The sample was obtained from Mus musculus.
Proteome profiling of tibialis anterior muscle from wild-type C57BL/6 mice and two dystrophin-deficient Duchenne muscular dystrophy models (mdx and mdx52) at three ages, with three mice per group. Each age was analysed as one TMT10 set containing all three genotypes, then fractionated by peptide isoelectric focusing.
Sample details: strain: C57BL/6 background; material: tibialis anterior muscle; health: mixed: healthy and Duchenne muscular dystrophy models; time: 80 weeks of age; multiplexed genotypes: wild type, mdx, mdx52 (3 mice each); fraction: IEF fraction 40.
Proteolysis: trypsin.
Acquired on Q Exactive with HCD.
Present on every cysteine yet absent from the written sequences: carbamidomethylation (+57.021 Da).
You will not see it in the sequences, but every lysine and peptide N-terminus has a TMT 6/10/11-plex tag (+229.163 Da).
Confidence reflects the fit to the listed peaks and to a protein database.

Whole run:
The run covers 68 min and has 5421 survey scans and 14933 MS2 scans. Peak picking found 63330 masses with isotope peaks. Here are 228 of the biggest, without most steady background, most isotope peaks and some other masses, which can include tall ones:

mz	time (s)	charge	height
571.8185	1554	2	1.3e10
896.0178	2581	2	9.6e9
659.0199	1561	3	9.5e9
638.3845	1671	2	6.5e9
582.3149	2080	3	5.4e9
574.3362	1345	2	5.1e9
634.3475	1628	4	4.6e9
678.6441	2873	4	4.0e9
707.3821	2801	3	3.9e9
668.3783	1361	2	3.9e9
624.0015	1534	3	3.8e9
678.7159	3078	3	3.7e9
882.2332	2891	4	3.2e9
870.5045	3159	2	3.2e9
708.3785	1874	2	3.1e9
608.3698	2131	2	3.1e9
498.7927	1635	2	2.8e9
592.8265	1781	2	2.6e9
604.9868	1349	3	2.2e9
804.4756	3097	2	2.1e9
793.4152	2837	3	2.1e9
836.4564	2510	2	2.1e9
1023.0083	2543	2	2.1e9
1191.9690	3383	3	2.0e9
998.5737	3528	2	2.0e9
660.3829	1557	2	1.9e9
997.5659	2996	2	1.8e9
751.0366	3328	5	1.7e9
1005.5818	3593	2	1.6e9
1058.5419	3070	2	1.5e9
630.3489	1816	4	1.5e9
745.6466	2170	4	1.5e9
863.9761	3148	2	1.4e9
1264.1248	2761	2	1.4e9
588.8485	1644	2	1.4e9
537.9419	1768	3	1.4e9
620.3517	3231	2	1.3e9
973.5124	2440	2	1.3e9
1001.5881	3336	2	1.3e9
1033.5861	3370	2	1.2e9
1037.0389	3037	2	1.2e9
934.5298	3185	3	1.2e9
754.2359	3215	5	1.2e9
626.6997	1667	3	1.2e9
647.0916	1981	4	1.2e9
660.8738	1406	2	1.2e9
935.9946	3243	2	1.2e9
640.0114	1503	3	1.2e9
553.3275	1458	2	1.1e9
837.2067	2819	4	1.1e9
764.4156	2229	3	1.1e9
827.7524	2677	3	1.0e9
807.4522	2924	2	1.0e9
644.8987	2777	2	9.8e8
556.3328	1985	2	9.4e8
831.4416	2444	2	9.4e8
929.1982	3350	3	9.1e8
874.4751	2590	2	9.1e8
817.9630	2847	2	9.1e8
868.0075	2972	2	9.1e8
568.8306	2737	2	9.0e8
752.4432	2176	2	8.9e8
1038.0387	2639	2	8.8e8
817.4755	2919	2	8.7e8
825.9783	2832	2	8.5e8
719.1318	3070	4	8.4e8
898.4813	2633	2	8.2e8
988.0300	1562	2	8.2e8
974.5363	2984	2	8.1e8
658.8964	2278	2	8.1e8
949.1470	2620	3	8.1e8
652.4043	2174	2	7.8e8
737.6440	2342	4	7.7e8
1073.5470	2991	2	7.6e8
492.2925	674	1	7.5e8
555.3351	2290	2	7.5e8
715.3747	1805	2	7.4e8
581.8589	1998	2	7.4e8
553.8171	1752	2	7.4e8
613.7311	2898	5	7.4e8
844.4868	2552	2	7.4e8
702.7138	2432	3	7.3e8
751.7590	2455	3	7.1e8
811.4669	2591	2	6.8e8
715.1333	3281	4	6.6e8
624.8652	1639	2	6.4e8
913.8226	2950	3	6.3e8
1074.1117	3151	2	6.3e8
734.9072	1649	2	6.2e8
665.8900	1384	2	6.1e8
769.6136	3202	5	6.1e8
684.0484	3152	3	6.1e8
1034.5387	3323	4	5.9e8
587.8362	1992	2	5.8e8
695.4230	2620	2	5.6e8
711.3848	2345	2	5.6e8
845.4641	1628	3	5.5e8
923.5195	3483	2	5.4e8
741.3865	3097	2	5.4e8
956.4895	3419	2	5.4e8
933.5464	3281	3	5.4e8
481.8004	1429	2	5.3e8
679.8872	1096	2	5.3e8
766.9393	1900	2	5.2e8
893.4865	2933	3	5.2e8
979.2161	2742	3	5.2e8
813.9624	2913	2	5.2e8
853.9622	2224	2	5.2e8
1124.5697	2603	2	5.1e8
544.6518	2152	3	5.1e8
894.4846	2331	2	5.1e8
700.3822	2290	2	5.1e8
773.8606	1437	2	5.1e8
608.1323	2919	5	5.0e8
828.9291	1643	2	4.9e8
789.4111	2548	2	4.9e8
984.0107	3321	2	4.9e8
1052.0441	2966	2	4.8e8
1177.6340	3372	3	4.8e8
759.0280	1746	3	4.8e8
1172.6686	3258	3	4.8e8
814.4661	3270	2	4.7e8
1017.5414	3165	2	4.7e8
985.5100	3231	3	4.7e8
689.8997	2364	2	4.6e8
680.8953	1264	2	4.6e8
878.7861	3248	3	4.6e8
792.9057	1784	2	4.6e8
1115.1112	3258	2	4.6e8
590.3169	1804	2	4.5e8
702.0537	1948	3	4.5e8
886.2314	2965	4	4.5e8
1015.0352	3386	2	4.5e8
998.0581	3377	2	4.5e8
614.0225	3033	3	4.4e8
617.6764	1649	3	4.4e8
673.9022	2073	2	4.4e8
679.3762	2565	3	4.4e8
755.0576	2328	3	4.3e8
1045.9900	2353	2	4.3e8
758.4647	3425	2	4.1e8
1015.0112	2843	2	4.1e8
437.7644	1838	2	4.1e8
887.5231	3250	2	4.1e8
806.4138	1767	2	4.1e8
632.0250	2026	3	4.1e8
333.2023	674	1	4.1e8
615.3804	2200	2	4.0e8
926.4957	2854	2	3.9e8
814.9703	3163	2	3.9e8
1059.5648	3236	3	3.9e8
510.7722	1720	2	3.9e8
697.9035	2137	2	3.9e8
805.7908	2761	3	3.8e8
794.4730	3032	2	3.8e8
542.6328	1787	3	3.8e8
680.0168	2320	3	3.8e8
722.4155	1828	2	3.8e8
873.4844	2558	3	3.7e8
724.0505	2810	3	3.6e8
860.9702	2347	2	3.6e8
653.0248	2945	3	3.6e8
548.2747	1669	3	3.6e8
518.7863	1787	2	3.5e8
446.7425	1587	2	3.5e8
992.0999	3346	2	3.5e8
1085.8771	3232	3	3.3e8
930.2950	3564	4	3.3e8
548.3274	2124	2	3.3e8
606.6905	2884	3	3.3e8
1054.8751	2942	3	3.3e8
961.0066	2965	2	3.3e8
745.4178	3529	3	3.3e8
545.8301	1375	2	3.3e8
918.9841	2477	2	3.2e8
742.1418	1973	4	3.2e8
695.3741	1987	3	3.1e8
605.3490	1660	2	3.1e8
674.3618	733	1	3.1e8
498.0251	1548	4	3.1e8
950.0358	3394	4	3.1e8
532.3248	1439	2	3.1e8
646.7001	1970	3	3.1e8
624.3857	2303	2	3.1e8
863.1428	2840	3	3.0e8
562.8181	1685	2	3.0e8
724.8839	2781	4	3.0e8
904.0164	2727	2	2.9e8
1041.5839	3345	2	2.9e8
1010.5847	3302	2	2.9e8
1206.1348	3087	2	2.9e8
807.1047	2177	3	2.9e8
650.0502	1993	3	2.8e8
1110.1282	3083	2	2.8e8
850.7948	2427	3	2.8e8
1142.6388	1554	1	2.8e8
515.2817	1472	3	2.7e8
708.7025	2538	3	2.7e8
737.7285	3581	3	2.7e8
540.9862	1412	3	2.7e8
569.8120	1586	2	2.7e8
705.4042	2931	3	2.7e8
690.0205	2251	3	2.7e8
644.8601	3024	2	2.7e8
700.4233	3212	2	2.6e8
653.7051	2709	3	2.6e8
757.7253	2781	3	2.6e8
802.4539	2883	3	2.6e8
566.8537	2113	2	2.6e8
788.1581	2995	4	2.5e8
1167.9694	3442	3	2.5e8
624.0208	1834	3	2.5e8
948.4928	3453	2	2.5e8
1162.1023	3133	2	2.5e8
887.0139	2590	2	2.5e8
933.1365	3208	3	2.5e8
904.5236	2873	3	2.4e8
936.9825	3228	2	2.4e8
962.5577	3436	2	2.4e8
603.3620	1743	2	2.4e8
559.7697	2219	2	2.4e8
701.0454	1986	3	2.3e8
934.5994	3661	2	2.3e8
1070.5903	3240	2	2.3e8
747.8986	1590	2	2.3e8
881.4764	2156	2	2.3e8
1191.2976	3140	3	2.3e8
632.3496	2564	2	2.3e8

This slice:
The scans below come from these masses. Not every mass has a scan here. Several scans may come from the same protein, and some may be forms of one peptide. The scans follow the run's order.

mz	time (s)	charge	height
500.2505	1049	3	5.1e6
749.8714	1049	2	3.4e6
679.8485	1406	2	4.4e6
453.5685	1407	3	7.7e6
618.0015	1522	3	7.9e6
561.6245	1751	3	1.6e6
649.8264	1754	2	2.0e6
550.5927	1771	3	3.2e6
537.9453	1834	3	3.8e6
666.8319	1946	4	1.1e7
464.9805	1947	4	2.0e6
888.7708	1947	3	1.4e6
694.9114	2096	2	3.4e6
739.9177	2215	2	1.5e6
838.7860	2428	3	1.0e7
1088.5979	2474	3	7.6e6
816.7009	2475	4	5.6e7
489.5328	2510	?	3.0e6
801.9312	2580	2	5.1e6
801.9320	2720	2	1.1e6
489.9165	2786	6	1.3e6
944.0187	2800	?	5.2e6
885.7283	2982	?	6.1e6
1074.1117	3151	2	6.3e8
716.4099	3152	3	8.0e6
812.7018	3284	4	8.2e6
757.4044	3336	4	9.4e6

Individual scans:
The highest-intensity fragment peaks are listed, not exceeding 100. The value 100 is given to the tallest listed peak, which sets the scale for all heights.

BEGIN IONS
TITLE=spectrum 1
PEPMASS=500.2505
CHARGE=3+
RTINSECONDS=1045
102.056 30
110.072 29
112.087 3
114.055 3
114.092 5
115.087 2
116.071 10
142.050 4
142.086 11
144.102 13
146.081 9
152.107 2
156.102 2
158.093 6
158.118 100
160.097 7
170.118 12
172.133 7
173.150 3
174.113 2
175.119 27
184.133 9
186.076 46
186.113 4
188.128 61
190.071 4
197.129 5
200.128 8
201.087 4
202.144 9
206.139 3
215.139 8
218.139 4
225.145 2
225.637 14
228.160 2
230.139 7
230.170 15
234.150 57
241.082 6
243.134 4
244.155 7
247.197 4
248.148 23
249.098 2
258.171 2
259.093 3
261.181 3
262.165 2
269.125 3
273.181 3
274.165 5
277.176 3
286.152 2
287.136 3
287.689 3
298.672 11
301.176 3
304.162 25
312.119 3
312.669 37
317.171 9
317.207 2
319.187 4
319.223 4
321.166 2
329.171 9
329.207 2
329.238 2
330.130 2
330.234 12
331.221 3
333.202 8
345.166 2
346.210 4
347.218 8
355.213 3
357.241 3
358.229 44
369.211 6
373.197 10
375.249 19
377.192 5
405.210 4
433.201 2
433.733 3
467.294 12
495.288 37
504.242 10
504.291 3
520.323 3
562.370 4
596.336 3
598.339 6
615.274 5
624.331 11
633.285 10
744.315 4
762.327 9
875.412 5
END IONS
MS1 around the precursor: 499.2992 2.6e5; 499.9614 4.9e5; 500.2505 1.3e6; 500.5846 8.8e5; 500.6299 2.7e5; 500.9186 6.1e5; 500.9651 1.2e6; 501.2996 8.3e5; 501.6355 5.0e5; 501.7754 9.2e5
Matched peaks: 175.119 = y1 +R, 304.162 = y2 +E, 433.201 = y3 +E, 504.242 = y4 +A, 633.285 = y5 +E, 762.327 = y6 +E, 875.412 = y7 +L, 358.229 = b1 +Q, 495.288 = b2 +H, 248.148 = b2(2+), 624.331 = b3 +E, 312.669 = b3(2+), 369.211 = b4(2+) +L, 433.733 = b5(2+) +E, 158.093 = y1-NH3, 286.152 = y2-H2O, 287.136 = y2-NH3, 615.274 = y5-H2O, 744.315 = y6-H2O, 330.234 = a1, 467.294 = a2, 596.336 = a3, 312.119 = internal EEA-H2O, 330.130 = internal EEA, 102.056 = imm. E, 110.072 = imm. H, 112.087 = imm. R-NH3, 230.170 = whole tag
Assignment: QHELEEAEER
Assignment confidence: confident
Source protein: Myosin-4 (Myh4, Q5SX39) (or a close relative)

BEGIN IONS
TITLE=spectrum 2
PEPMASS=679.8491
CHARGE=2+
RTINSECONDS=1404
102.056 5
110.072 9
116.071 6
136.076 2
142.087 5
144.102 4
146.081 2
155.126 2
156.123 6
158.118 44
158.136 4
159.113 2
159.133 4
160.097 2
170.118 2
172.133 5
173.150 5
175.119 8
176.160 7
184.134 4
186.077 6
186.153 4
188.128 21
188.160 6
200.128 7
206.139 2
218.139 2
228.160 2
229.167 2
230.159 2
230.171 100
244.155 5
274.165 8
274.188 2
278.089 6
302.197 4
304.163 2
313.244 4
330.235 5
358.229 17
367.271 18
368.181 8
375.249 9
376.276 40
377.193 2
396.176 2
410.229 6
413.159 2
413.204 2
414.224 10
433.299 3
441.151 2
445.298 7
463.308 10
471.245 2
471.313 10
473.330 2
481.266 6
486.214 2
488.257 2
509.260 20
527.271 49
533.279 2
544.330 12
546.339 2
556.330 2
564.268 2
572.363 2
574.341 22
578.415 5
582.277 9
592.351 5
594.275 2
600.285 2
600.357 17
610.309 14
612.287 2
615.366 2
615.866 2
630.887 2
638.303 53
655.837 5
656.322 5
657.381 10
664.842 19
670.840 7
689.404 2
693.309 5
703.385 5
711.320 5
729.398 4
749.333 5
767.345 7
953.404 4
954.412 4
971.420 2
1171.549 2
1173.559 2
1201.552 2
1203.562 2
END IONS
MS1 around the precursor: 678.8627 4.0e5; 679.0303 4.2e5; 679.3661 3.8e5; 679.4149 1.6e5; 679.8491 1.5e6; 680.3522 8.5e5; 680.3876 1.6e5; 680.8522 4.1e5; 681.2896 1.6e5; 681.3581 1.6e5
Matched peaks: 376.276 = y1 +K, 463.308 = y2 +S, 592.351 = y3 +E, 358.229 = b1 +Q, 471.313 = b2 +L, 638.303 = b3 +E[Cation:Ca], 767.345 = b4 +E, 445.298 = y2-H2O, 574.341 = y3-H2O, 703.385 = y4-H2O, 749.333 = b4-H2O, 330.235 = a1, 610.309 = a3, 670.840 = parent-H2O(2+), 102.056 = imm. E, 230.171 = whole tag
Assignment: QLEEESK, carrying a calcium ion in place of two protons (+37.947 Da) at an undetermined site
Assignment confidence: probable
Source protein: Myosin-4 (Myh4, Q5SX39) (or a close relative)

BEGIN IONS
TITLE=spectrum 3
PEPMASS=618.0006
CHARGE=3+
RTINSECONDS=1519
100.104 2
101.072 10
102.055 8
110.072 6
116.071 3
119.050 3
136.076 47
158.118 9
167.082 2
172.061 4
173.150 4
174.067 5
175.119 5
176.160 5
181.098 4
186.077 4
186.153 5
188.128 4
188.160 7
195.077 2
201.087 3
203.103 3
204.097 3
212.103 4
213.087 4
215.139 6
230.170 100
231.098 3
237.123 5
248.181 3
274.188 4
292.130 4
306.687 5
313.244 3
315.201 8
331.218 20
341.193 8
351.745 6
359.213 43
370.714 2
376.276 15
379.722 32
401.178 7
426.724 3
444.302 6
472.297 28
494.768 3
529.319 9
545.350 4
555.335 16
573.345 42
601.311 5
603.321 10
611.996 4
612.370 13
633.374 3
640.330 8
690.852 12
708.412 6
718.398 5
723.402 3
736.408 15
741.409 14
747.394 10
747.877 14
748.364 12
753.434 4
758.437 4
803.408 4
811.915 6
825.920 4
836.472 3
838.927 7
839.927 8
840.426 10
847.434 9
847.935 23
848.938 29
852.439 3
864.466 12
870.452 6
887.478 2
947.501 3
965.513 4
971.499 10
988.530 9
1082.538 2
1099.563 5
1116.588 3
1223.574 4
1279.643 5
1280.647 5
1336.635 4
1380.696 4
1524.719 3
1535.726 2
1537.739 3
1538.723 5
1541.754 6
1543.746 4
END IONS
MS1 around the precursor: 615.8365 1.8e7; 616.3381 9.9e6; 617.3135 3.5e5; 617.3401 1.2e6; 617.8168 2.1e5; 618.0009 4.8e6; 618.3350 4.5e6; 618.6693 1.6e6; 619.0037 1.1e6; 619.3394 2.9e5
Matched peaks: 376.276 = y1 +K, 315.201 = y3(2+) +D[Dehydrated]R, 758.437 = y4 +E, 379.722 = y4(2+), 887.478 = y5 +E, 988.530 = y6 +T, 494.768 = y6(2+), 1116.588 = y7 +Q, 1279.643 = y8 +Y, 640.330 = y8(2+), 1380.696 = y9 +T, 690.852 = y9(2+), 747.394 = y10(2+) +L, 359.213 = b1 +E, 472.297 = b2 +L, 573.345 = b3 +T, 736.408 = b4 +Y, 864.466 = b5 +Q, 965.513 = b6 +T, 612.370 = y3-NH3, 306.687 = y3-NH3(2+), 741.409 = y4-NH3, 370.714 = y4-H2O(2+), 870.452 = y5-NH3, 971.499 = y6-NH3, 1099.563 = y7-NH3, 555.335 = b3-H2O, 718.398 = b4-H2O, 847.434 = b5-NH3, 947.501 = b6-H2O, 331.218 = a1, 444.302 = a2, 545.350 = a3, 708.412 = a4, 836.472 = a5, 611.996 = parent-H2O(3+), 203.103 = internal TE-CO, 213.087 = internal TE-H2O, 215.139 = internal LT, 231.098 = internal TE, 292.130 = internal YQ, 101.072 = imm. Q, 102.055 = imm. E, 136.076 = imm. Y, 230.170 = whole tag, 1280.647 = y8 M+1
Assignment: ELTYQTEED[Dehydrated]RK
Assignment confidence: probable
Source protein: Myosin-4 (Myh4, Q5SX39) (or a close relative)

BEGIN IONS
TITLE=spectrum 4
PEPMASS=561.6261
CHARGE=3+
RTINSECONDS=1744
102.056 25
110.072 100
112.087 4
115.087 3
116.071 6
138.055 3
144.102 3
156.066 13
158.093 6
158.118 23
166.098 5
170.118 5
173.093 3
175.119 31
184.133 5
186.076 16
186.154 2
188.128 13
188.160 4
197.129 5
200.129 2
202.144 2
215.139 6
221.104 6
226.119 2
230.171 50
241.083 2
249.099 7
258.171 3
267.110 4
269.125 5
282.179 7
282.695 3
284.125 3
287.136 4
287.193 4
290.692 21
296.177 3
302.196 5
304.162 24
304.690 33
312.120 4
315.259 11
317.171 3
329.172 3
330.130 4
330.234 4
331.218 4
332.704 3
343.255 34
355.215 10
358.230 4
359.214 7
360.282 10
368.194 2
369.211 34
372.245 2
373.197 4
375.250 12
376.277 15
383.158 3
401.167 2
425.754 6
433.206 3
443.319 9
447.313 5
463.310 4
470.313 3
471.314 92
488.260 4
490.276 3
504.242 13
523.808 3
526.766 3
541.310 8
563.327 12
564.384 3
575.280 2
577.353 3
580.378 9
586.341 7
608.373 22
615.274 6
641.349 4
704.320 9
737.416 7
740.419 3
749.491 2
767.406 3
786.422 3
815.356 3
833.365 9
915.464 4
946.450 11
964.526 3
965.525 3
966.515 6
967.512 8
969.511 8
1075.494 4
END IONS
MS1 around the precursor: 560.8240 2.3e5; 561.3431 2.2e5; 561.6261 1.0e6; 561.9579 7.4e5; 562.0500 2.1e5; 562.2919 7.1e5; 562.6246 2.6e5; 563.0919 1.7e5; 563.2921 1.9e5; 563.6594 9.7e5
Matched peaks: 504.242 = y4, 575.280 = y5 +A, 704.320 = y6 +E, 833.365 = y7 +E, 946.450 = y8 +L, 1075.494 = y9 +E, 343.255 = b1 +I, 471.314 = b2 +Q, 608.373 = b3 +H, 304.690 = b3(2+), 737.416 = b4 +E, 369.211 = b4(2+), 425.754 = b5(2+) +L, 490.276 = b6(2+) +E, 815.356 = y7-H2O, 296.177 = b3-NH3(2+), 315.259 = a1, 443.319 = a2, 580.378 = a3, 249.099 = internal HE-H2O, 267.110 = internal HE, 312.120 = internal EEA-H2O, 330.130 = internal EEA, 102.056 = imm. E, 110.072 = imm. H, 112.087 = imm. R-NH3, 230.171 = whole tag
Assignment: IQHELEEAEERA
Assignment confidence: possible
Could also be: LQHELEEAEERA [possible]
Source protein: Myosin-4 (Myh4, Q5SX39) (or a close relative)

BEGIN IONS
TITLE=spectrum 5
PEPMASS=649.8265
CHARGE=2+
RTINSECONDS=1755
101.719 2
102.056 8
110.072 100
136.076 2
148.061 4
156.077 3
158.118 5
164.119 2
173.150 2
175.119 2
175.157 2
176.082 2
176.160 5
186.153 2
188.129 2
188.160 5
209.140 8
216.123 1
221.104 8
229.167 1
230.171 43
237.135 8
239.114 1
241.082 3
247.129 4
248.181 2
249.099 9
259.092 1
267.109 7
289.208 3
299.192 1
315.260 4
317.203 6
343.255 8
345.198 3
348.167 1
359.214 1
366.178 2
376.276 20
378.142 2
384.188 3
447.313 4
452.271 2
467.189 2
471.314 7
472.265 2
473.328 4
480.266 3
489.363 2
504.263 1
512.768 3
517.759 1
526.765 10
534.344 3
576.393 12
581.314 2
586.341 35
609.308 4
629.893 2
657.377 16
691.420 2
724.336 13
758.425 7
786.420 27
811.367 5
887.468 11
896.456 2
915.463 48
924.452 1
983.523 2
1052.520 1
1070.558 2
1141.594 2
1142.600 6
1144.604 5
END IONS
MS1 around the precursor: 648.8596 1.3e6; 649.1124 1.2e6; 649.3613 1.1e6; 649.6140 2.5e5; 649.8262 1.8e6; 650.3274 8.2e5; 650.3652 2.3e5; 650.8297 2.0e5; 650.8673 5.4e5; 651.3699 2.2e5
Matched peaks: 148.061 = y1 +E, 247.129 = y2 +V, 384.188 = y3 +H, 343.255 = b1 +L, 471.314 = b2 +Q, 586.341 = b3 +D, 657.377 = b4 +A, 786.420 = b5 +E, 915.463 = b6 +E, 1052.520 = b7 +H, 526.765 = b7(2+), 366.178 = y3-H2O, 517.759 = b7-H2O(2+), 315.260 = a1, 758.425 = a5, 887.468 = a6, 209.140 = internal HV-CO, 237.135 = internal HV, 239.114 = internal EH-CO, 241.082 = internal EE-H2O, 249.099 = internal EH-H2O, 259.092 = internal EE, 267.109 = internal EH, 467.189 = internal AEEH, 102.056 = imm. E, 110.072 = imm. H, 230.171 = whole tag
Assignment: LQDAEEHVE
Assignment confidence: confident
Source protein: Myosin-4 (Myh4, Q5SX39) (or a close relative)

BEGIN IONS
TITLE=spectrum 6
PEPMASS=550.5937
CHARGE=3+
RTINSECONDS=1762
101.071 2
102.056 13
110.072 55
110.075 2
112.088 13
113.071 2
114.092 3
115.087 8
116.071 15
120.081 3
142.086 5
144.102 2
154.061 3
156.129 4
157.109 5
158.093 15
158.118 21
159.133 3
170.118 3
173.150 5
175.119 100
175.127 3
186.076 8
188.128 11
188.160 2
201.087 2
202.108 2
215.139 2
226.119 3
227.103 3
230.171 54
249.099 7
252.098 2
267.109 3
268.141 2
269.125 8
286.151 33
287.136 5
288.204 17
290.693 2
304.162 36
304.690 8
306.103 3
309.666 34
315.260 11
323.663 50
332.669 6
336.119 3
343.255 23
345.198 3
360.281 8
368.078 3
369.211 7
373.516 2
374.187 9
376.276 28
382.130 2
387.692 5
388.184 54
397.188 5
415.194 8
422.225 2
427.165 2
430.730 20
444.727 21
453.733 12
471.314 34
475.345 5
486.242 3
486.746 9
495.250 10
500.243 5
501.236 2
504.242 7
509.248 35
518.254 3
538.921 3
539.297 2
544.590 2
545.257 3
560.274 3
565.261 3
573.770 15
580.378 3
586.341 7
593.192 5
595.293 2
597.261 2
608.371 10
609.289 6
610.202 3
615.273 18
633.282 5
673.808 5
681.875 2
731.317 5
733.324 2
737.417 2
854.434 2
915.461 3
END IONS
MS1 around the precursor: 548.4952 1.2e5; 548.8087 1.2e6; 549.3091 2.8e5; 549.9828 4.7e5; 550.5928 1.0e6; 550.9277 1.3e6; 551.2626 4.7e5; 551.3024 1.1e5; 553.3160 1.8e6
Matched peaks: 175.119 = y1 +R, 304.162 = y2 +E, 504.242 = y4 +AE, 633.282 = y5 +E, 343.255 = b1 +I, 471.314 = b2 +Q, 608.371 = b3 +H, 304.690 = b3(2+), 388.184 = b4(2+) +E[Cation:Ca], 444.727 = b5(2+) +L, 509.248 = b6(2+) +E, 573.770 = b7(2+) +E, 609.289 = b8(2+) +A, 673.808 = b9(2+) +E, 157.109 = y1-H2O, 158.093 = y1-NH3, 286.151 = y2-H2O, 287.136 = y2-NH3, 415.194 = y3-H2O, 615.273 = y5-H2O, 500.243 = b6-H2O(2+), 565.261 = b7-NH3(2+), 315.260 = a1, 580.378 = a3, 544.590 = parent-H2O(3+), 201.087 = internal EA, 101.071 = imm. Q, 102.056 = imm. E, 110.072 = imm. H, 112.088 = imm. R-NH3, 230.171 = whole tag
Assignment: IQHELEEAEER, carrying a calcium ion in place of two protons (+37.947 Da) at an undetermined site
Assignment confidence: possible
Could also be: LQHELEEAEER with a calcium ion in place of two protons (+37.947 Da); the site is not settled [possible]
Source protein: Myosin-4 (Myh4, Q5SX39) (or a close relative)

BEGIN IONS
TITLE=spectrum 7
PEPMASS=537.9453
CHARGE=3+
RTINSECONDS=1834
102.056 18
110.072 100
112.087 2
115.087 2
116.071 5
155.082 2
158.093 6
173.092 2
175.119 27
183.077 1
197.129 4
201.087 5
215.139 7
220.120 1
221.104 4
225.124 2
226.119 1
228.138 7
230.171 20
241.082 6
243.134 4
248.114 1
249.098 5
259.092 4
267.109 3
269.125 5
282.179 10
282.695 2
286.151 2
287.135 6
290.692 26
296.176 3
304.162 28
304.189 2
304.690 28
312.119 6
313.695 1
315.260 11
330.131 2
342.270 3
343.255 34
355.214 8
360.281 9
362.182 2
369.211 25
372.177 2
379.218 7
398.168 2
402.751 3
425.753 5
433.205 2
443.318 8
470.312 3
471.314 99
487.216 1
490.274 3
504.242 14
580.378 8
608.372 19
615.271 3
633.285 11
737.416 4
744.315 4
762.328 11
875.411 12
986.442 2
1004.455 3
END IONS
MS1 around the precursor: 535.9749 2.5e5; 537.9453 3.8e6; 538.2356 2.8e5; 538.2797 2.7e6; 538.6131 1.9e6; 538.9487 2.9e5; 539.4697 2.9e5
Matched peaks: 175.119 = y1 +R, 304.162 = y2 +E, 433.205 = y3 +E, 504.242 = y4 +A, 633.285 = y5 +E, 762.328 = y6 +E, 875.411 = y7 +L, 1004.455 = y8 +E, 343.255 = b1 +I, 471.314 = b2 +Q, 608.372 = b3 +H, 304.690 = b3(2+), 737.416 = b4 +E, 369.211 = b4(2+), 425.753 = b5(2+) +L, 490.274 = b6(2+) +E, 158.093 = y1-NH3, 286.151 = y2-H2O, 287.135 = y2-NH3, 487.216 = y4-NH3, 615.271 = y5-H2O, 744.315 = y6-H2O, 986.442 = y8-H2O, 296.176 = b3-NH3(2+), 315.260 = a1, 443.318 = a2, 580.378 = a3, 173.092 = internal EA-CO, 183.077 = internal EA-H2O, 201.087 = internal EA, 215.139 = internal EL-CO, 225.124 = internal EL-H2O, 241.082 = internal EE-H2O, 243.134 = internal EL, 249.098 = internal HE-H2O, 259.092 = internal EE, 267.109 = internal HE, 312.119 = internal EEA-H2O, 330.131 = internal EEA, 372.177 = internal ELE, 102.056 = imm. E, 110.072 = imm. H, 112.087 = imm. R-NH3, 230.171 = whole tag
Assignment: IQHELEEAEER
Assignment confidence: possible
Could also be: LQHELEEAEER [possible]
Source protein: Myosin-4 (Myh4, Q5SX39) (or a close relative)

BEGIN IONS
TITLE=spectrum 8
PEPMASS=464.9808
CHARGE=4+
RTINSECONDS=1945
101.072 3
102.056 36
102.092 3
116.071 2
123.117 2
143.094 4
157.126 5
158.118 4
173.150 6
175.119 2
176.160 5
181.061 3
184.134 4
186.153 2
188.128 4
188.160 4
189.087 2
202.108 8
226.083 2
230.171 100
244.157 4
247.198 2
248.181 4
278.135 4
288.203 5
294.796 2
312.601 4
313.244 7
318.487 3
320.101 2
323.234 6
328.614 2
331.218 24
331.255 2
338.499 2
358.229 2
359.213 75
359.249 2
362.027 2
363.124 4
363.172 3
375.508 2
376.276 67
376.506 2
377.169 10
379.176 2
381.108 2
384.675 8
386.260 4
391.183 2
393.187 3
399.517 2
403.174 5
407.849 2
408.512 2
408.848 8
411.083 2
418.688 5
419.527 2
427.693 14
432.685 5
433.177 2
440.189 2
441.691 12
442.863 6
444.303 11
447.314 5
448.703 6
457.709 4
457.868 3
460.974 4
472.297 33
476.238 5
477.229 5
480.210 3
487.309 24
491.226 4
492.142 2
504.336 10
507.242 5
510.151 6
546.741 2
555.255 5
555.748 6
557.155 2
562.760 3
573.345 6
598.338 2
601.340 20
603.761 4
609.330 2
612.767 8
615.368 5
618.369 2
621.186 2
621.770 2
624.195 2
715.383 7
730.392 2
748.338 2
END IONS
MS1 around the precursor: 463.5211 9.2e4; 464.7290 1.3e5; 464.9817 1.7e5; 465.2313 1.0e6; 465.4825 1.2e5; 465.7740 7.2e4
Matched peaks: 376.276 = y1 +K, 504.336 = y2 +Q, 457.709 = y5(2+) +E[Cation:Ca]NE, 507.242 = y6(2+) +V, 359.213 = b1 +E, 472.297 = b2 +L, 601.340 = b3 +E, 715.383 = b4 +N, 359.249 = y1-NH3, 487.309 = y2-NH3, 244.157 = y2-NH3(2+), 615.368 = y3-H2O, 730.392 = y4-NH3, 448.703 = y5-H2O(2+), 562.760 = y7-H2O(2+), 331.218 = a1, 444.303 = a2, 573.345 = a3, 381.108 = internal VE[Cation:Ca]N, 411.083 = internal E[Cation:Ca]NE, 510.151 = internal NEVE[Cation:Ca], 101.072 = imm. Q, 102.056 = imm. E, 230.171 = whole tag
Assignment: ELENEVENEQK, carrying a calcium ion in place of two protons (+37.947 Da) at an undetermined site
Assignment confidence: probable
Source protein: Myosin-4 (Myh4, Q5SX39)

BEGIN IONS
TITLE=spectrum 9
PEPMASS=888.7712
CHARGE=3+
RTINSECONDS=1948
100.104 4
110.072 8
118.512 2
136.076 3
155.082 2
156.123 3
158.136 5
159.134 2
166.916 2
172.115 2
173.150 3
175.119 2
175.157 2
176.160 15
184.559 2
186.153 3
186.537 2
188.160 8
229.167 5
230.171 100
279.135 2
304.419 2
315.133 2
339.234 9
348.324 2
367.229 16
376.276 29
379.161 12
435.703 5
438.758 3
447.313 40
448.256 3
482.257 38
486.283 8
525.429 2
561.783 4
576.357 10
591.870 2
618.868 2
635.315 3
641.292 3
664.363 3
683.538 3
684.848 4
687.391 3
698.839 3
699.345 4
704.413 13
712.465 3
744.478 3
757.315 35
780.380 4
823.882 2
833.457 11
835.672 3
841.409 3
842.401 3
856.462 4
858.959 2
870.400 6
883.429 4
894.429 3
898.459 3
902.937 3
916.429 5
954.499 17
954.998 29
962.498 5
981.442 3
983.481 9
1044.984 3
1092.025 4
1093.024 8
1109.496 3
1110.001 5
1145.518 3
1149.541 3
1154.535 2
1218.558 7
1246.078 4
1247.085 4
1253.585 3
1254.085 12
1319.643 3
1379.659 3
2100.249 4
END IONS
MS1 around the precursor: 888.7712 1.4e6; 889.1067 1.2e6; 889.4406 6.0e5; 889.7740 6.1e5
Matched peaks: 376.276 = y1 +K, 447.313 = y2 +A, 576.357 = y3 +E, 704.413 = y4 +Q, 833.457 = y5 +E, 962.498 = y6 +E, 841.409 = y11(2+), 954.499 = y13(2+) +LL, 1092.025 = y15(2+) +CD, 1149.541 = y16(2+) +D, 367.229 = b1 +H, 482.257 = b2 +D, 757.315 = b4 +CD, 379.161 = b4(2+), 870.400 = b5 +L, 435.703 = b5(2+), 983.481 = b6 +L, 698.839 = b9(2+) +REQ, 780.380 = b10(2+) +Y, 916.429 = b12(2+) +E[Methyl]E, 1044.984 = b14(2+) +EQ, 1109.496 = b15(2+) +E, 687.391 = y4-NH3, 561.783 = b7-NH3(2+), 1379.659 = b9-NH3, 339.234 = a1, 842.401 = a5, 110.072 = imm. H, 136.076 = imm. Y, 230.171 = whole tag, 699.345 = b9(2+) M+1, 954.998 = y13(2+) M+1, 1110.001 = b15(2+) M+1
Assignment: HDCDLLREQYE[Methyl]EEQEAK
Assignment confidence: probable
Source protein: Myosin-4 (Myh4, Q5SX39) (or a close relative)

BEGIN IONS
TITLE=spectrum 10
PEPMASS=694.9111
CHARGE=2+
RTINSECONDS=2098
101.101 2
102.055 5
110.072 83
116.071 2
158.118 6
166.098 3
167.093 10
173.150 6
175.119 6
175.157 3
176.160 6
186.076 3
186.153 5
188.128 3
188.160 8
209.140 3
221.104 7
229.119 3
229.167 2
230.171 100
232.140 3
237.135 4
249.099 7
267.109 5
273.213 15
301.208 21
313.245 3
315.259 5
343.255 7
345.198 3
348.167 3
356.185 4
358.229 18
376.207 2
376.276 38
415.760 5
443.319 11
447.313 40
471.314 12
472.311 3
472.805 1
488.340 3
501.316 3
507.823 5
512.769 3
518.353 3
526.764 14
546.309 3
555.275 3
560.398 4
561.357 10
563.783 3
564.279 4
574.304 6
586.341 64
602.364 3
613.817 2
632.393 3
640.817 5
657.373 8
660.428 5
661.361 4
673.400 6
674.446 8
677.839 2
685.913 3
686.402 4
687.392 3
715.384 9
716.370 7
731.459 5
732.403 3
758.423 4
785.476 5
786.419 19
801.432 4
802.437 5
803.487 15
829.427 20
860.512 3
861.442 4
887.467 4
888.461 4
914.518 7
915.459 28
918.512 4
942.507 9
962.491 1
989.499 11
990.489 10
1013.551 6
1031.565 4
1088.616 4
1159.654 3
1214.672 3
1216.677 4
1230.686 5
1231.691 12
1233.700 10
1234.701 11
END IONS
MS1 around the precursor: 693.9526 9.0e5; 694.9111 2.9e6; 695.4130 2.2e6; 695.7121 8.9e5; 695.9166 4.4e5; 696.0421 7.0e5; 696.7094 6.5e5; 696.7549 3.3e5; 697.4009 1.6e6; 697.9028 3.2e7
Matched peaks: 376.276 = y1 +K, 447.313 = y2 +A, 560.398 = y3 +I, 674.446 = y4 +N, 803.487 = y5 +E, 918.512 = y6 +D, 1088.616 = y8 +GL, 301.208 = b1 +A, 358.229 = b2 +G, 471.314 = b3 +L, 586.341 = b4 +D, 715.384 = b5 +E, 829.427 = b6 +N, 942.507 = b7 +I, 1013.551 = b8 +A, 785.476 = y5-H2O, 273.213 = a1, 443.319 = a3, 687.392 = a5, 801.432 = a6, 914.518 = a7, 685.913 = parent-H2O(2+), 686.402 = parent-NH3(2+), 102.055 = imm. E, 230.171 = whole tag
Assignment: AGLDENIAK
Assignment confidence: confident
Source protein: Myosin-4 (Myh4, Q5SX39) (or a close relative)

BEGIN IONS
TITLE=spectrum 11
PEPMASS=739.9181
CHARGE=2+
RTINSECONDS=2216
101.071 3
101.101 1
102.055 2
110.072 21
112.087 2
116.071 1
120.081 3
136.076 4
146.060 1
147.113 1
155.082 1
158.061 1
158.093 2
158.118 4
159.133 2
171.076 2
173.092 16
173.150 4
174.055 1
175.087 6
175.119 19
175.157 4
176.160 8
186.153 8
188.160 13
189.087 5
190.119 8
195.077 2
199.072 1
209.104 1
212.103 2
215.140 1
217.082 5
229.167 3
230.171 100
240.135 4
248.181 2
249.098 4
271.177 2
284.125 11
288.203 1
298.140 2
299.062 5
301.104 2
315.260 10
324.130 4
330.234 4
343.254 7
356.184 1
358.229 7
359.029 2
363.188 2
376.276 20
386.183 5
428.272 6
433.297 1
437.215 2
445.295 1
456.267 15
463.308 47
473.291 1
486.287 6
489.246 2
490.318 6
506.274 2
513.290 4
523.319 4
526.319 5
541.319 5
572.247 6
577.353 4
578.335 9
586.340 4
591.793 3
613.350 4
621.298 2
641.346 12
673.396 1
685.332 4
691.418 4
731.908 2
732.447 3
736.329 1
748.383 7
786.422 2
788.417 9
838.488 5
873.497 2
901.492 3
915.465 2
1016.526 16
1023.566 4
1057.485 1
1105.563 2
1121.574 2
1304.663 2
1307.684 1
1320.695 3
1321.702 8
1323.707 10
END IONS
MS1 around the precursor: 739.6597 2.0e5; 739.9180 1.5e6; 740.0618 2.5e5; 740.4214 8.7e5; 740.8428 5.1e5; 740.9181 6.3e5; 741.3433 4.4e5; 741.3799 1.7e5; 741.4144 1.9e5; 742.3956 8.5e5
Matched peaks: 376.276 = y1 +K, 463.308 = y2 +S, 578.335 = y3 +D, 691.418 = y4 +I, 838.488 = y5 +F, 1023.566 = y7 +GQ, 456.267 = b2 +PE, 513.290 = b3 +G, 641.346 = b4 +Q, 788.417 = b5 +F, 901.492 = b6 +I, 1016.526 = b7 +D, 445.295 = y2-H2O, 428.272 = a2, 613.350 = a4, 101.071 = imm. Q, 102.055 = imm. E, 120.081 = imm. F, 230.171 = whole tag
Assignment: PEGQFIDSK
Assignment confidence: confident
Source protein: Myosin-4 (Myh4, Q5SX39) (or a close relative)

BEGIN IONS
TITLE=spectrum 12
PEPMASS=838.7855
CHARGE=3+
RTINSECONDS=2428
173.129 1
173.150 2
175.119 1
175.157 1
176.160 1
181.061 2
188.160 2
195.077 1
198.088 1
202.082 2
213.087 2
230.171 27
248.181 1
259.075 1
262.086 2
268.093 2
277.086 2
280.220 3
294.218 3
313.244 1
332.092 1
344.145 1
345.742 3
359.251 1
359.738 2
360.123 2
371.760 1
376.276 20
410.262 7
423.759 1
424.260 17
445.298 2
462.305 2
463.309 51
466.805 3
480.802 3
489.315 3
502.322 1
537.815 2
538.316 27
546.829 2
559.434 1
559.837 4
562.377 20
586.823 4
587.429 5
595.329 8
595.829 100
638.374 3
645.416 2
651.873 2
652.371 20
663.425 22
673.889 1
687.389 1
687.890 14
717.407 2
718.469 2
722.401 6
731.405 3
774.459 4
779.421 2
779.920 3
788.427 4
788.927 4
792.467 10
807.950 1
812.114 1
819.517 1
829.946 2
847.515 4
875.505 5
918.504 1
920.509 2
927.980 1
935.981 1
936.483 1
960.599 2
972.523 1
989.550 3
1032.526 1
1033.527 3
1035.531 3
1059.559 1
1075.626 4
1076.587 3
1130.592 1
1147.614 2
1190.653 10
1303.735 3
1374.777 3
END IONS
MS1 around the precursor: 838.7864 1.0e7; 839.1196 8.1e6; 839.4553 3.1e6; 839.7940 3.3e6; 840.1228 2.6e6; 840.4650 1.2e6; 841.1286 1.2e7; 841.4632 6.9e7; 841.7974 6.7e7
Matched peaks: 376.276 = y1 +K, 463.309 = y2 +S, 562.377 = y3 +V, 663.425 = y4 +T, 792.467 = y5 +E, 587.429 = b1 +K, 294.218 = b1(2+), 718.469 = b2 +M, 359.738 = b2(2+), 847.515 = b3 +E, 424.260 = b3(2+), 960.599 = b4 +I, 480.802 = b4(2+), 1075.626 = b5 +D, 538.316 = b5(2+), 1190.653 = b6 +D, 595.829 = b6(2+), 1303.735 = b7 +L, 652.371 = b7(2+), 1374.777 = b8 +A, 687.890 = b8(2+), 731.405 = b9(2+) +S, 788.427 = b10(2+) +N, 359.251 = y1-NH3, 445.298 = y2-H2O, 645.416 = y4-H2O, 774.459 = y5-H2O, 875.505 = y6-CH4SO, 989.550 = y7-CH4SO, 1035.531 = y7-H2O, 1076.587 = y8-CH4SO, 1147.614 = y9-CH4SO, 586.823 = b6-H2O(2+), 722.401 = b9-H2O(2+), 779.421 = b10-H2O(2+), 779.920 = b10-NH3(2+), 559.434 = a1, 819.517 = a3, 202.082 = internal SN, 259.075 = internal M[Oxidation]E-H2O, 262.086 = internal NM[Oxidation], 277.086 = internal M[Oxidation]E, 344.145 = internal IDD, 230.171 = whole tag, 788.927 = b10(2+) M+1
Assignment: KMEIDDLASNM[Oxidation]ETVSK
Assignment confidence: confident
Source protein: Myosin-4 (Myh4, Q5SX39)

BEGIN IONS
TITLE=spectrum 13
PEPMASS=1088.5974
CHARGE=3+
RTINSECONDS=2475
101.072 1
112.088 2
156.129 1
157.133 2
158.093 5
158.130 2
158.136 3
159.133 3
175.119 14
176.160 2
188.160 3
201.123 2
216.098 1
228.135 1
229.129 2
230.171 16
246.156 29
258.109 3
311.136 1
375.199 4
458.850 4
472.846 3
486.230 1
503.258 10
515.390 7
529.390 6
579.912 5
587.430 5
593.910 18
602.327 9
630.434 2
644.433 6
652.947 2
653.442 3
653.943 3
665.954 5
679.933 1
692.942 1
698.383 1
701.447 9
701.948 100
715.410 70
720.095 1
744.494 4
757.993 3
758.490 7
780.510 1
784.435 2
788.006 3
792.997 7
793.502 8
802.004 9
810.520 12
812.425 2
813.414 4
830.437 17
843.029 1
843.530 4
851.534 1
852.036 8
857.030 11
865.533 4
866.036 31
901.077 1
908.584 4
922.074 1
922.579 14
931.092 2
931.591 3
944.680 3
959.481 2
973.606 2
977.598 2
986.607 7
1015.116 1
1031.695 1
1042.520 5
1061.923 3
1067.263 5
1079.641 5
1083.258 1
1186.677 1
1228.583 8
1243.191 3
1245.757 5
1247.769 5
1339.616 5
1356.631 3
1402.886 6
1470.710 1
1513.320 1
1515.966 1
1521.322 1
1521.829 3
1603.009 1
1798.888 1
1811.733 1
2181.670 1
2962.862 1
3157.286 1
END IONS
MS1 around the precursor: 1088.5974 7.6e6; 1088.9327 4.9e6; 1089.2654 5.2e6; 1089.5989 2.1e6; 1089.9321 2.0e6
Matched peaks: 175.119 = y1 +R, 246.156 = y2 +A, 375.199 = y3 +E, 503.258 = y4 +Q, 602.327 = y5 +V, 715.410 = y6 +I, 830.437 = y7 +D, 959.481 = y8 +E, 587.430 = b1 +K, 944.680 = b2 +K, 472.846 = b2(2+), 529.390 = b3(2+) +L, 593.910 = b4(2+) +E, 644.433 = b5(2+) +T, 1402.886 = b6 +D, 701.948 = b6(2+), 1515.966 = b7 +I, 758.490 = b7(2+), 1603.009 = b8 +S, 802.004 = b8(2+), 866.036 = b9(2+) +Q, 922.579 = b10(2+) +I, 986.607 = b11(2+) +Q, 1015.116 = b12(2+) +G, 1079.641 = b13(2+) +E, 158.093 = y1-NH3, 229.129 = y2-NH3, 486.230 = y4-NH3, 698.383 = y6-NH3, 812.425 = y7-H2O, 813.414 = y7-NH3, 1042.520 = y9-CH4SO, 1228.583 = y11-CH4SO, 692.942 = b6-H2O(2+), 792.997 = b8-H2O(2+), 857.030 = b9-H2O(2+), 977.598 = b11-H2O(2+), 1067.263 = parent-CH4SO(3+), 201.123 = internal IS, 216.098 = internal SQ, 228.135 = internal VQ, 258.109 = internal QE, 101.072 = imm. Q, 112.088 = imm. R-NH3, 230.171 = whole tag, 793.502 = b8-H2O(2+) M+1
Assignment: KKLETDISQIQGEM[Oxidation]EDIVQEAR
Assignment confidence: confident
Source protein: Myosin-4 (Myh4, Q5SX39) (or a close relative)

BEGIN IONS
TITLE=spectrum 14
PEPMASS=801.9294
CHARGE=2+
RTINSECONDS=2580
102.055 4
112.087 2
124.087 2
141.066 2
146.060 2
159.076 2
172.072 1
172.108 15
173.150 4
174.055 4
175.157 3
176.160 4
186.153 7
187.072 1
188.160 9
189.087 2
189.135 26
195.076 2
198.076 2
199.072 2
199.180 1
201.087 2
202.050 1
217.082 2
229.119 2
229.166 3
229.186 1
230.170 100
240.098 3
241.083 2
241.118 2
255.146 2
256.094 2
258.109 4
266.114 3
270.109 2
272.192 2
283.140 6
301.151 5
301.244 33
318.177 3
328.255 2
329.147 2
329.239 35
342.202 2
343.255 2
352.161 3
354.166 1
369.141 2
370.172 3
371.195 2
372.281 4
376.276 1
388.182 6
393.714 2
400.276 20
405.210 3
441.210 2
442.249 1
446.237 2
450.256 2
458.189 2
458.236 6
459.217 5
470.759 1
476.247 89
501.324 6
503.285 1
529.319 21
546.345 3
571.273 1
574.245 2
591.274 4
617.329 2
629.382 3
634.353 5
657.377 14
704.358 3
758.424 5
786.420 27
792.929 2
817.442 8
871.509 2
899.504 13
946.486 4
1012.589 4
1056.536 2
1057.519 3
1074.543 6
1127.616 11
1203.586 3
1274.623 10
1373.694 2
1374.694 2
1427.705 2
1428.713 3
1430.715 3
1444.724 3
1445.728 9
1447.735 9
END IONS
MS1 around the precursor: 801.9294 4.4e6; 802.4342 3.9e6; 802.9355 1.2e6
Matched peaks: 189.135 = y1 +R[Methyl], 318.177 = y2 +E, 405.210 = y3 +S, 476.247 = y4 +A, 591.274 = y5 +D, 704.358 = y6 +L, 817.442 = y7 +L, 946.486 = y8 +E, 1074.543 = y9 +Q, 1203.586 = y10 +E, 1274.623 = y11 +A, 329.239 = b1 +V, 400.276 = b2 +A, 529.319 = b3 +E, 657.377 = b4 +Q, 786.420 = b5 +E, 899.504 = b6 +L, 1012.589 = b7 +L, 1127.616 = b8 +D, 172.108 = y1-NH3, 301.151 = y2-NH3, 388.182 = y3-NH3, 458.236 = y4-H2O, 459.217 = y4-NH3, 574.245 = y5-NH3, 1056.536 = y9-H2O, 1057.519 = y9-NH3, 301.244 = a1, 372.281 = a2, 501.324 = a3, 629.382 = a4, 758.424 = a5, 871.509 = a6, 792.929 = parent-H2O(2+), 141.066 = internal AS-H2O, 159.076 = internal AS, 187.072 = internal DA, 189.087 = internal SE-CO, 199.072 = internal SE-H2O, 201.087 = internal AE, 217.082 = internal SE, 229.119 = internal LD, 240.098 = internal EQ-H2O, 258.109 = internal EQ, 329.147 = internal AEQ, 342.202 = internal LLD, 371.195 = internal QEL, 458.189 = internal AEQE, 102.055 = imm. E, 230.170 = whole tag
Assignment: VAEQELLDASER[Methyl]
Assignment confidence: probable
Could also be: VAEQELLDASE[Methyl]R [unlikely]
Source protein: Myosin-4 (Myh4, Q5SX39)

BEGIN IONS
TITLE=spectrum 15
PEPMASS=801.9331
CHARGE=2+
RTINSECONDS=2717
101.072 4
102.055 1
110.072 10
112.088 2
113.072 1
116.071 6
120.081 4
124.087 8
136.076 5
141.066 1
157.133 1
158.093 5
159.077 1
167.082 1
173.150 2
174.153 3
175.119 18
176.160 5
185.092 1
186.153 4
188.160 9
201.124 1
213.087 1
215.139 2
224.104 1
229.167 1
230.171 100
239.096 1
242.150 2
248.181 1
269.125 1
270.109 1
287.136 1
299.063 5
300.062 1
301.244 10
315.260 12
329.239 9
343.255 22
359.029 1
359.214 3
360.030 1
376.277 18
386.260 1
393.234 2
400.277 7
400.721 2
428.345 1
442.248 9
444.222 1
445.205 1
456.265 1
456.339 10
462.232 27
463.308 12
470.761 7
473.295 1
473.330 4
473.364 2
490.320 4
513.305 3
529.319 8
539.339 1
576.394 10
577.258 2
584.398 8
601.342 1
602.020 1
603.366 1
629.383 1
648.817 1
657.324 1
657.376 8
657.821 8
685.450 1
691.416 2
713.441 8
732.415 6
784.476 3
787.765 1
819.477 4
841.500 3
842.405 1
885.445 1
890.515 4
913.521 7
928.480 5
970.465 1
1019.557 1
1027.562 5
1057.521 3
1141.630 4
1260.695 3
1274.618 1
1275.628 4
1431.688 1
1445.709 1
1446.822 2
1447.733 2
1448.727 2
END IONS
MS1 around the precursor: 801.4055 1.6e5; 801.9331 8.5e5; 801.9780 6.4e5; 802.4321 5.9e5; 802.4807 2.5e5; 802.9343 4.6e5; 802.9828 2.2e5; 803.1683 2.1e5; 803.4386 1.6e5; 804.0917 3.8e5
Same precursor as scan 14, but 2 min later. A modification may sit on another residue here, which would move the fragments between the two sites. Recurring here: scan 14's b1, b2, b3, b4 and y11.
Matched peaks: 175.119 = y1 +R, 462.232 = y4 +ASE, 577.258 = y5 +D, 1274.618 = y11, 329.239 = b1 +V, 400.277 = b2 +A, 529.319 = b3 +E, 657.376 = b4 +Q, 913.521 = b6 +E[Methyl]L, 1141.630 = b8 +LD, 158.093 = y1-NH3, 287.136 = y2-NH3, 444.222 = y4-H2O, 445.205 = y4-NH3, 928.480 = y8-H2O, 1057.521 = y9-NH3, 301.244 = a1, 629.383 = a4, 101.072 = imm. Q, 102.055 = imm. E, 112.088 = imm. R-NH3, 230.171 = whole tag
Assignment: VAEQE[Methyl]LLDASER
Assignment confidence: probable
Source protein: Myosin-4 (Myh4, Q5SX39)

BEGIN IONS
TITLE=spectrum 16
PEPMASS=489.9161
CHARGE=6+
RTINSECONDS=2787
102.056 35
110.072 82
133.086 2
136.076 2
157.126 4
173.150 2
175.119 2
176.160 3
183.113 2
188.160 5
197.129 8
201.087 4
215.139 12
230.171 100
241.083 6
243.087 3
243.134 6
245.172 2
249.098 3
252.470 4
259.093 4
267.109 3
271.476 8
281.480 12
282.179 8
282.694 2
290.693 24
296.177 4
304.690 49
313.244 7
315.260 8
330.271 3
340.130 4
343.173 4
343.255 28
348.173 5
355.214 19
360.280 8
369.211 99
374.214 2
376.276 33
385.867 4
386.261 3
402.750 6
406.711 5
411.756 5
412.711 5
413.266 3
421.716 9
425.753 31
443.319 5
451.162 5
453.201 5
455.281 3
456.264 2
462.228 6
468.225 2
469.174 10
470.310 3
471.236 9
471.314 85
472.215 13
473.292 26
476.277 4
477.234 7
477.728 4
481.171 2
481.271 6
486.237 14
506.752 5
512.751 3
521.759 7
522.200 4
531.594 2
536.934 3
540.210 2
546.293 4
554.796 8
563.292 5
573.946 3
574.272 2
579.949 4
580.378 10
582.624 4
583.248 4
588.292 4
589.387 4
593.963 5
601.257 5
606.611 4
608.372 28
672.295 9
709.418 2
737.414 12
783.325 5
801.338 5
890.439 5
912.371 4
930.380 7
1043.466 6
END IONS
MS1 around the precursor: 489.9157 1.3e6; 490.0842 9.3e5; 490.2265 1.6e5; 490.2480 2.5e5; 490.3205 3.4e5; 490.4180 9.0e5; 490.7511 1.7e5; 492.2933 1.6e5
Matched peaks: 376.276 = y1 +K, 589.387 = y3 +VN, 486.237 = y6(2+) +E[Cation:Ca]SQ, 521.759 = y7(2+) +A, 343.255 = b1 +I, 471.314 = b2 +Q, 608.372 = b3 +H, 304.690 = b3(2+), 737.414 = b4 +E, 369.211 = b4(2+), 425.753 = b5(2+) +L, 554.796 = b7(2+) +EE, 890.439 = b13(2+), 593.963 = b13(3+), 473.292 = y2-NH3, 477.234 = y6-H2O(2+), 477.728 = y6-NH3(2+), 512.751 = y7-H2O(2+), 296.177 = b3-NH3(2+), 481.271 = b6-H2O(2+), 315.260 = a1, 443.319 = a2, 580.378 = a3, 709.418 = a4, 201.087 = internal EA, 215.139 = internal EL-CO, 241.083 = internal EE-H2O, 243.134 = internal EL, 249.098 = internal HE-H2O, 259.093 = internal EE, 267.109 = internal HE, 343.173 = internal RAD, 472.215 = internal ERAD, 102.056 = imm. E, 110.072 = imm. H, 230.171 = whole tag
Assignment: IQHELEEAEERADIAESQVNK with a calcium ion in place of two protons (+37.947 Da) (unlocalised)
Assignment confidence: possible
Could also be: LQHELEEAEERADIAESQVNK with a calcium ion in place of two protons (+37.947 Da); the site is not settled [possible]
Source protein: Myosin-4 (Myh4, Q5SX39) (or a close relative)

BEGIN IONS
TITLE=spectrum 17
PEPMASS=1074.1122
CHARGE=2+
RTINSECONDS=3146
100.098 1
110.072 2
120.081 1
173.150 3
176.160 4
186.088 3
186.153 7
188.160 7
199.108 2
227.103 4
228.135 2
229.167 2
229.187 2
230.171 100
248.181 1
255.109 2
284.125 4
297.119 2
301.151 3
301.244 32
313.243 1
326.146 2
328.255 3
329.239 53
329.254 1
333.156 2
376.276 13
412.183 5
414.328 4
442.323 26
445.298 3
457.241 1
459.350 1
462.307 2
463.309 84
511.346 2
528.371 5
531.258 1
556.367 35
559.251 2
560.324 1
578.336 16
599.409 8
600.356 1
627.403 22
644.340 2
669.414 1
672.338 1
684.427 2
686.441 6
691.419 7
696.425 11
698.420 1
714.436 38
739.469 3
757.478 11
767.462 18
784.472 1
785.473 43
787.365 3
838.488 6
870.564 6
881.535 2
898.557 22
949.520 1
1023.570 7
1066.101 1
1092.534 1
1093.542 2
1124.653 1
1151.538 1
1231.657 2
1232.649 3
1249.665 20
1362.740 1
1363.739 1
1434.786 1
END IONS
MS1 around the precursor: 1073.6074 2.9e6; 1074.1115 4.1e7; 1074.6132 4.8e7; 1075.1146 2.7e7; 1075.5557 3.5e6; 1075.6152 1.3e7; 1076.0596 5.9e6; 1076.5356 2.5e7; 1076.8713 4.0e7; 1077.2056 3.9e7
Relative to scan 11, the neutral mass is about 668.39 Da heavier. The peaks in common include that scan's y1, y2, y3, y4, y5 and y7. Shifted by that mass: that scan's b2 to 1124.653 (b9 here).
Matched peaks: 376.276 = y1 +K, 463.309 = y2 +S, 578.336 = y3 +D, 691.419 = y4 +I, 838.488 = y5 +F, 1023.570 = y7 +GQ, 1249.665 = y9 +PE, 1362.740 = y10 +I, 329.239 = b1 +V, 442.323 = b2 +L, 556.367 = b3 +N, 627.403 = b4 +A, 714.436 = b5 +S, 785.473 = b6 +A, 898.557 = b7 +I, 1124.653 = b9 +PE, 445.298 = y2-H2O, 560.324 = y3-H2O, 949.520 = y6-NH3, 1231.657 = y9-H2O, 1232.649 = y9-NH3, 696.425 = b5-H2O, 767.462 = b6-H2O, 881.535 = b7-NH3, 301.244 = a1, 414.328 = a2, 528.371 = a3, 599.409 = a4, 686.441 = a5, 757.478 = a6, 870.564 = a7, 186.088 = internal NA, 199.108 = internal PE-CO, 227.103 = internal PE, 228.135 = internal LN, 284.125 = internal PEG, 333.156 = internal GQF, 412.183 = internal PEGQ, 559.251 = internal PEGQF, 672.338 = internal PEGQFI, 120.081 = imm. F, 230.171 = whole tag, 1363.739 = y10 M+1
Assignment: VLNASAIPEGQFIDSK
Assignment confidence: confident
Source protein: Myosin-4 (Myh4, Q5SX39) (or a close relative)

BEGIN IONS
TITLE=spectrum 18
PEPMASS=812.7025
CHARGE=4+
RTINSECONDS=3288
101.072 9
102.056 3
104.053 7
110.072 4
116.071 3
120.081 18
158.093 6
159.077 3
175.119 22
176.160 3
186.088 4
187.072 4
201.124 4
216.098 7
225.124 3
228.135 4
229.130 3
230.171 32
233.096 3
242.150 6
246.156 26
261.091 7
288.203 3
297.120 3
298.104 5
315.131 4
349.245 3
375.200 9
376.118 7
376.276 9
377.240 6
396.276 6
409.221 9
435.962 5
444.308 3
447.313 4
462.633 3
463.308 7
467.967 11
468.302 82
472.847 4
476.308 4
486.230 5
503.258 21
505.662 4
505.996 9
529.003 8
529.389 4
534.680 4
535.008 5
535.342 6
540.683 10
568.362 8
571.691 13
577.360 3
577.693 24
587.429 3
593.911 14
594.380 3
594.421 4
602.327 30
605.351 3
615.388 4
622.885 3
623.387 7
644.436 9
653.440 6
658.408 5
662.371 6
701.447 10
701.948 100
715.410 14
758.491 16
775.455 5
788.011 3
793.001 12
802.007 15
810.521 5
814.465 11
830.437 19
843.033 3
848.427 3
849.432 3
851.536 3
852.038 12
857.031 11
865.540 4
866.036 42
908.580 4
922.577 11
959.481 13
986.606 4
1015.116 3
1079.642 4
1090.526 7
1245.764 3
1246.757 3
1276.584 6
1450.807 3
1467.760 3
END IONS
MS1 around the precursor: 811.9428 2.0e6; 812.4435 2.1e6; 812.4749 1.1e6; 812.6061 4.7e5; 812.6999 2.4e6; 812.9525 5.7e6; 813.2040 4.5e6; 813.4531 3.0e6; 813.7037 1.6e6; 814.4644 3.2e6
Compared with scan 13, this peptide measures about 15.99 Da lighter. The peaks in common include scan 13's y1, y2, y3, y4, y5, y6, y7 and y8.
Matched peaks: 175.119 = y1 +R, 246.156 = y2 +A, 375.200 = y3 +E, 503.258 = y4 +Q, 602.327 = y5 +V, 715.410 = y6 +I, 830.437 = y7 +D, 959.481 = y8 +E, 1090.526 = y9 +M, 1276.584 = y11 +GE, 587.429 = b1 +K, 472.847 = b2(2+) +K, 529.389 = b3(2+) +L, 593.911 = b4(2+) +E, 396.276 = b4(3+), 644.436 = b5(2+) +T, 701.948 = b6(2+) +D, 468.302 = b6(3+), 758.491 = b7(2+) +I, 505.996 = b7(3+), 802.007 = b8(2+) +S, 535.008 = b8(3+), 866.036 = b9(2+) +Q, 577.693 = b9(3+), 922.577 = b10(2+) +I, 615.388 = b10(3+), 986.606 = b11(2+) +Q, 1015.116 = b12(2+) +G, 1079.642 = b13(2+) +E, 158.093 = y1-NH3, 229.130 = y2-NH3, 486.230 = y4-NH3, 793.001 = b8-H2O(2+), 857.031 = b9-H2O(2+), 159.077 = internal GE-CO, 186.088 = internal QG, 187.072 = internal GE, 201.124 = internal IS, 216.098 = internal SQ, 228.135 = internal VQ, 233.096 = internal EM-CO, 242.150 = internal QI, 261.091 = internal EM, 297.120 = internal QGE-H2O, 315.131 = internal QGE, 376.118 = internal MED, 101.072 = imm. Q, 102.056 = imm. E, 104.053 = imm. M, 230.171 = whole tag, 535.342 = b8(3+) M+1
Assignment: KKLETDISQIQGEMEDIVQEAR
Assignment confidence: confident
Source protein: Myosin-4 (Myh4, Q5SX39) (or a close relative)

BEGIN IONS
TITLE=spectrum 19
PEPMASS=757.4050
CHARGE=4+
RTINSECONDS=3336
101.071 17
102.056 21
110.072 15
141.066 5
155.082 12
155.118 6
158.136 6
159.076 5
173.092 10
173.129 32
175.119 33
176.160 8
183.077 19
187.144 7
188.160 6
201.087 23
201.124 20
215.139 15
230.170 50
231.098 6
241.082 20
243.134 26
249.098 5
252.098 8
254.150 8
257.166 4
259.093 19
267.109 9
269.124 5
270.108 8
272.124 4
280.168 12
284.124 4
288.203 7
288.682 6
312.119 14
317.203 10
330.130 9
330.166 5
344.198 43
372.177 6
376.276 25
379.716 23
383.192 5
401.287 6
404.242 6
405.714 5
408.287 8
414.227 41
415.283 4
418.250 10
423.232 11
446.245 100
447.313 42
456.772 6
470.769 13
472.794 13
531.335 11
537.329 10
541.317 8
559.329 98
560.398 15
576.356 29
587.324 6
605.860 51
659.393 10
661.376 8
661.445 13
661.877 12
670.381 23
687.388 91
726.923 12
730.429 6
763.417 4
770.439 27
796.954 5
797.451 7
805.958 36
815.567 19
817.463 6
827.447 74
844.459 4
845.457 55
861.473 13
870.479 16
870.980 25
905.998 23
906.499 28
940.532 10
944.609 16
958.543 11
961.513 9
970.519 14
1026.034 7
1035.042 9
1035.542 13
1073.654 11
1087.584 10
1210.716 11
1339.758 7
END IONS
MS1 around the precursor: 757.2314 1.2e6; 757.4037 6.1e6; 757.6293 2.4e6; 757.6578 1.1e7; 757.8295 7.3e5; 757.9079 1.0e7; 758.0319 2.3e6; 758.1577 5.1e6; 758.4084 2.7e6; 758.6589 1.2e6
Matched peaks: 175.119 = y1 +R, 288.203 = y2 +L, 401.287 = y3 +I, 815.567 = y5 +GK, 408.287 = y5(2+), 944.609 = y6 +E, 1073.654 = y7 +E, 537.329 = y7(2+), 1210.716 = y8 +H, 605.860 = y8(2+), 404.242 = y8(3+), 1339.758 = y9 +E, 670.381 = y9(2+), 726.923 = y10(2+) +L, 770.439 = y11(2+) +S, 805.958 = y12(2+) +A, 870.479 = y13(2+) +E, 905.998 = y14(2+) +A, 970.519 = y15(2+) +E, 1035.042 = y16(2+) +E, 317.203 = b1 +S, 446.245 = b2 +E, 559.329 = b3 +L, 687.388 = b4 +Q, 845.457 = b6 +AS, 958.543 = b7 +L, 1087.584 = b8 +E, 661.376 = y9-H2O(2+), 796.954 = y12-H2O(2+), 797.451 = y12-NH3(2+), 861.473 = y13-H2O(2+), 961.513 = y15-H2O(2+), 1026.034 = y16-H2O(2+), 541.317 = b3-H2O, 827.447 = b6-H2O, 940.532 = b7-H2O, 418.250 = a2, 531.335 = a3, 659.393 = a4, 817.463 = a6, 141.066 = internal AS-H2O, 159.076 = internal AS, 173.092 = internal EA-CO, 173.129 = internal SL-CO, 183.077 = internal EA-H2O, 201.087 = internal EA, 201.124 = internal SL, 215.139 = internal EL-CO, 231.098 = internal EE-CO, 241.082 = internal EE-H2O, 243.134 = internal EL, 249.098 = internal EH-H2O, 259.093 = internal EE, 267.109 = internal EH, 272.124 = internal AEA, 312.119 = internal EEA-H2O, 330.130 = internal EEA, 330.166 = internal SLE, 372.177 = internal LEE, 101.071 = imm. Q, 102.056 = imm. E, 110.072 = imm. H, 230.170 = whole tag, 661.877 = y9-H2O(2+) M+1, 870.980 = y13(2+) M+1, 906.499 = y14(2+) M+1, 1035.542 = y16(2+) M+1
Assignment: SELQASLEEAEASLEHEEGKILR
Assignment confidence: confident
Source protein: Myosin-4 (Myh4, Q5SX39)

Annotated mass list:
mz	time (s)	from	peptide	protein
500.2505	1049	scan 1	QHELEEAEER	Myh4 (or a close relative)
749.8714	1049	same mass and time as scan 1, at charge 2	QHELEEAEER	Myh4 (or a close relative)
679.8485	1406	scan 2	QLEEESK and a calcium ion in place of two protons (+37.947 Da), position not fixed by the fragments	Myh4 (or a close relative)
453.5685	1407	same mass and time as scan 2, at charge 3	QLEEESK with a calcium ion in place of two protons (+37.947 Da); the site is not settled	Myh4 (or a close relative)
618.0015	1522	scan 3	ELTYQTEED[Dehydrated]RK	Myh4 (or a close relative)
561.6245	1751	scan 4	IQHELEEAEERA (I or L uncertain)	Myh4 (or a close relative)
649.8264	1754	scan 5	LQDAEEHVE	Myh4 (or a close relative)
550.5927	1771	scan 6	IQHELEEAEER + a calcium ion in place of two protons (+37.947 Da) (site open) (I or L uncertain)	Myh4 (or a close relative)
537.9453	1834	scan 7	IQHELEEAEER (I or L uncertain)	Myh4 (or a close relative)
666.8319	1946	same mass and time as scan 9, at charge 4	HDCDLLREQYE[Methyl]EEQEAK	Myh4 (or a close relative)
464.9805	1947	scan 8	ELENEVENEQK and a calcium ion in place of two protons (+37.947 Da), position not fixed by the fragments	Myh4
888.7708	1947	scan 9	HDCDLLREQYE[Methyl]EEQEAK	Myh4 (or a close relative)
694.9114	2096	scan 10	AGLDENIAK	Myh4 (or a close relative)
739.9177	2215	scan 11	PEGQFIDSK	Myh4 (or a close relative)
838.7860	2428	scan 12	KMEIDDLASNM[Oxidation]ETVSK	Myh4
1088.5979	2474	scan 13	KKLETDISQIQGEM[Oxidation]EDIVQEAR	Myh4 (or a close relative)
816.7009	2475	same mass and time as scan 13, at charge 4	KKLETDISQIQGEM[Oxidation]EDIVQEAR	Myh4 (or a close relative)
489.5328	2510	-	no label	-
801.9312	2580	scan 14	VAEQELLDASER[Methyl] (site uncertain)	Myh4
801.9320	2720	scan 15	VAEQE[Methyl]LLDASER	Myh4
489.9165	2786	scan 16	IQHELEEAEERADIAESQVNK plus a calcium ion in place of two protons (+37.947 Da), site not determined (I or L uncertain)	Myh4 (or a close relative)
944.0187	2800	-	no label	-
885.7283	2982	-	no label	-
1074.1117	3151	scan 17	VLNASAIPEGQFIDSK	Myh4 (or a close relative)
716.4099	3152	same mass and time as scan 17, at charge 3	VLNASAIPEGQFIDSK	Myh4 (or a close relative)
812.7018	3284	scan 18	KKLETDISQIQGEMEDIVQEAR	Myh4 (or a close relative)
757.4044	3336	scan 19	SELQASLEEAEASLEHEEGKILR	Myh4

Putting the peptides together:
- Scans 1, 2, 3, 4, 5, 6, 7, 8, 9, 10, 11, 12, 13, 14, 15, 16, 17, 18 and 19: 16 peptides of Myosin-4 (Myh4, Q5SX39). These scans cover residues 728-743, 987-995, 1229-1244, 1322-1328, 1342-1358, 1401-1409, 1542-1564, 1705-1716, 1732-1753, 1825-1835, 1853-1863 and 1903-1923 of its 1939 residues. 12 of the peptides could also come from a close relative.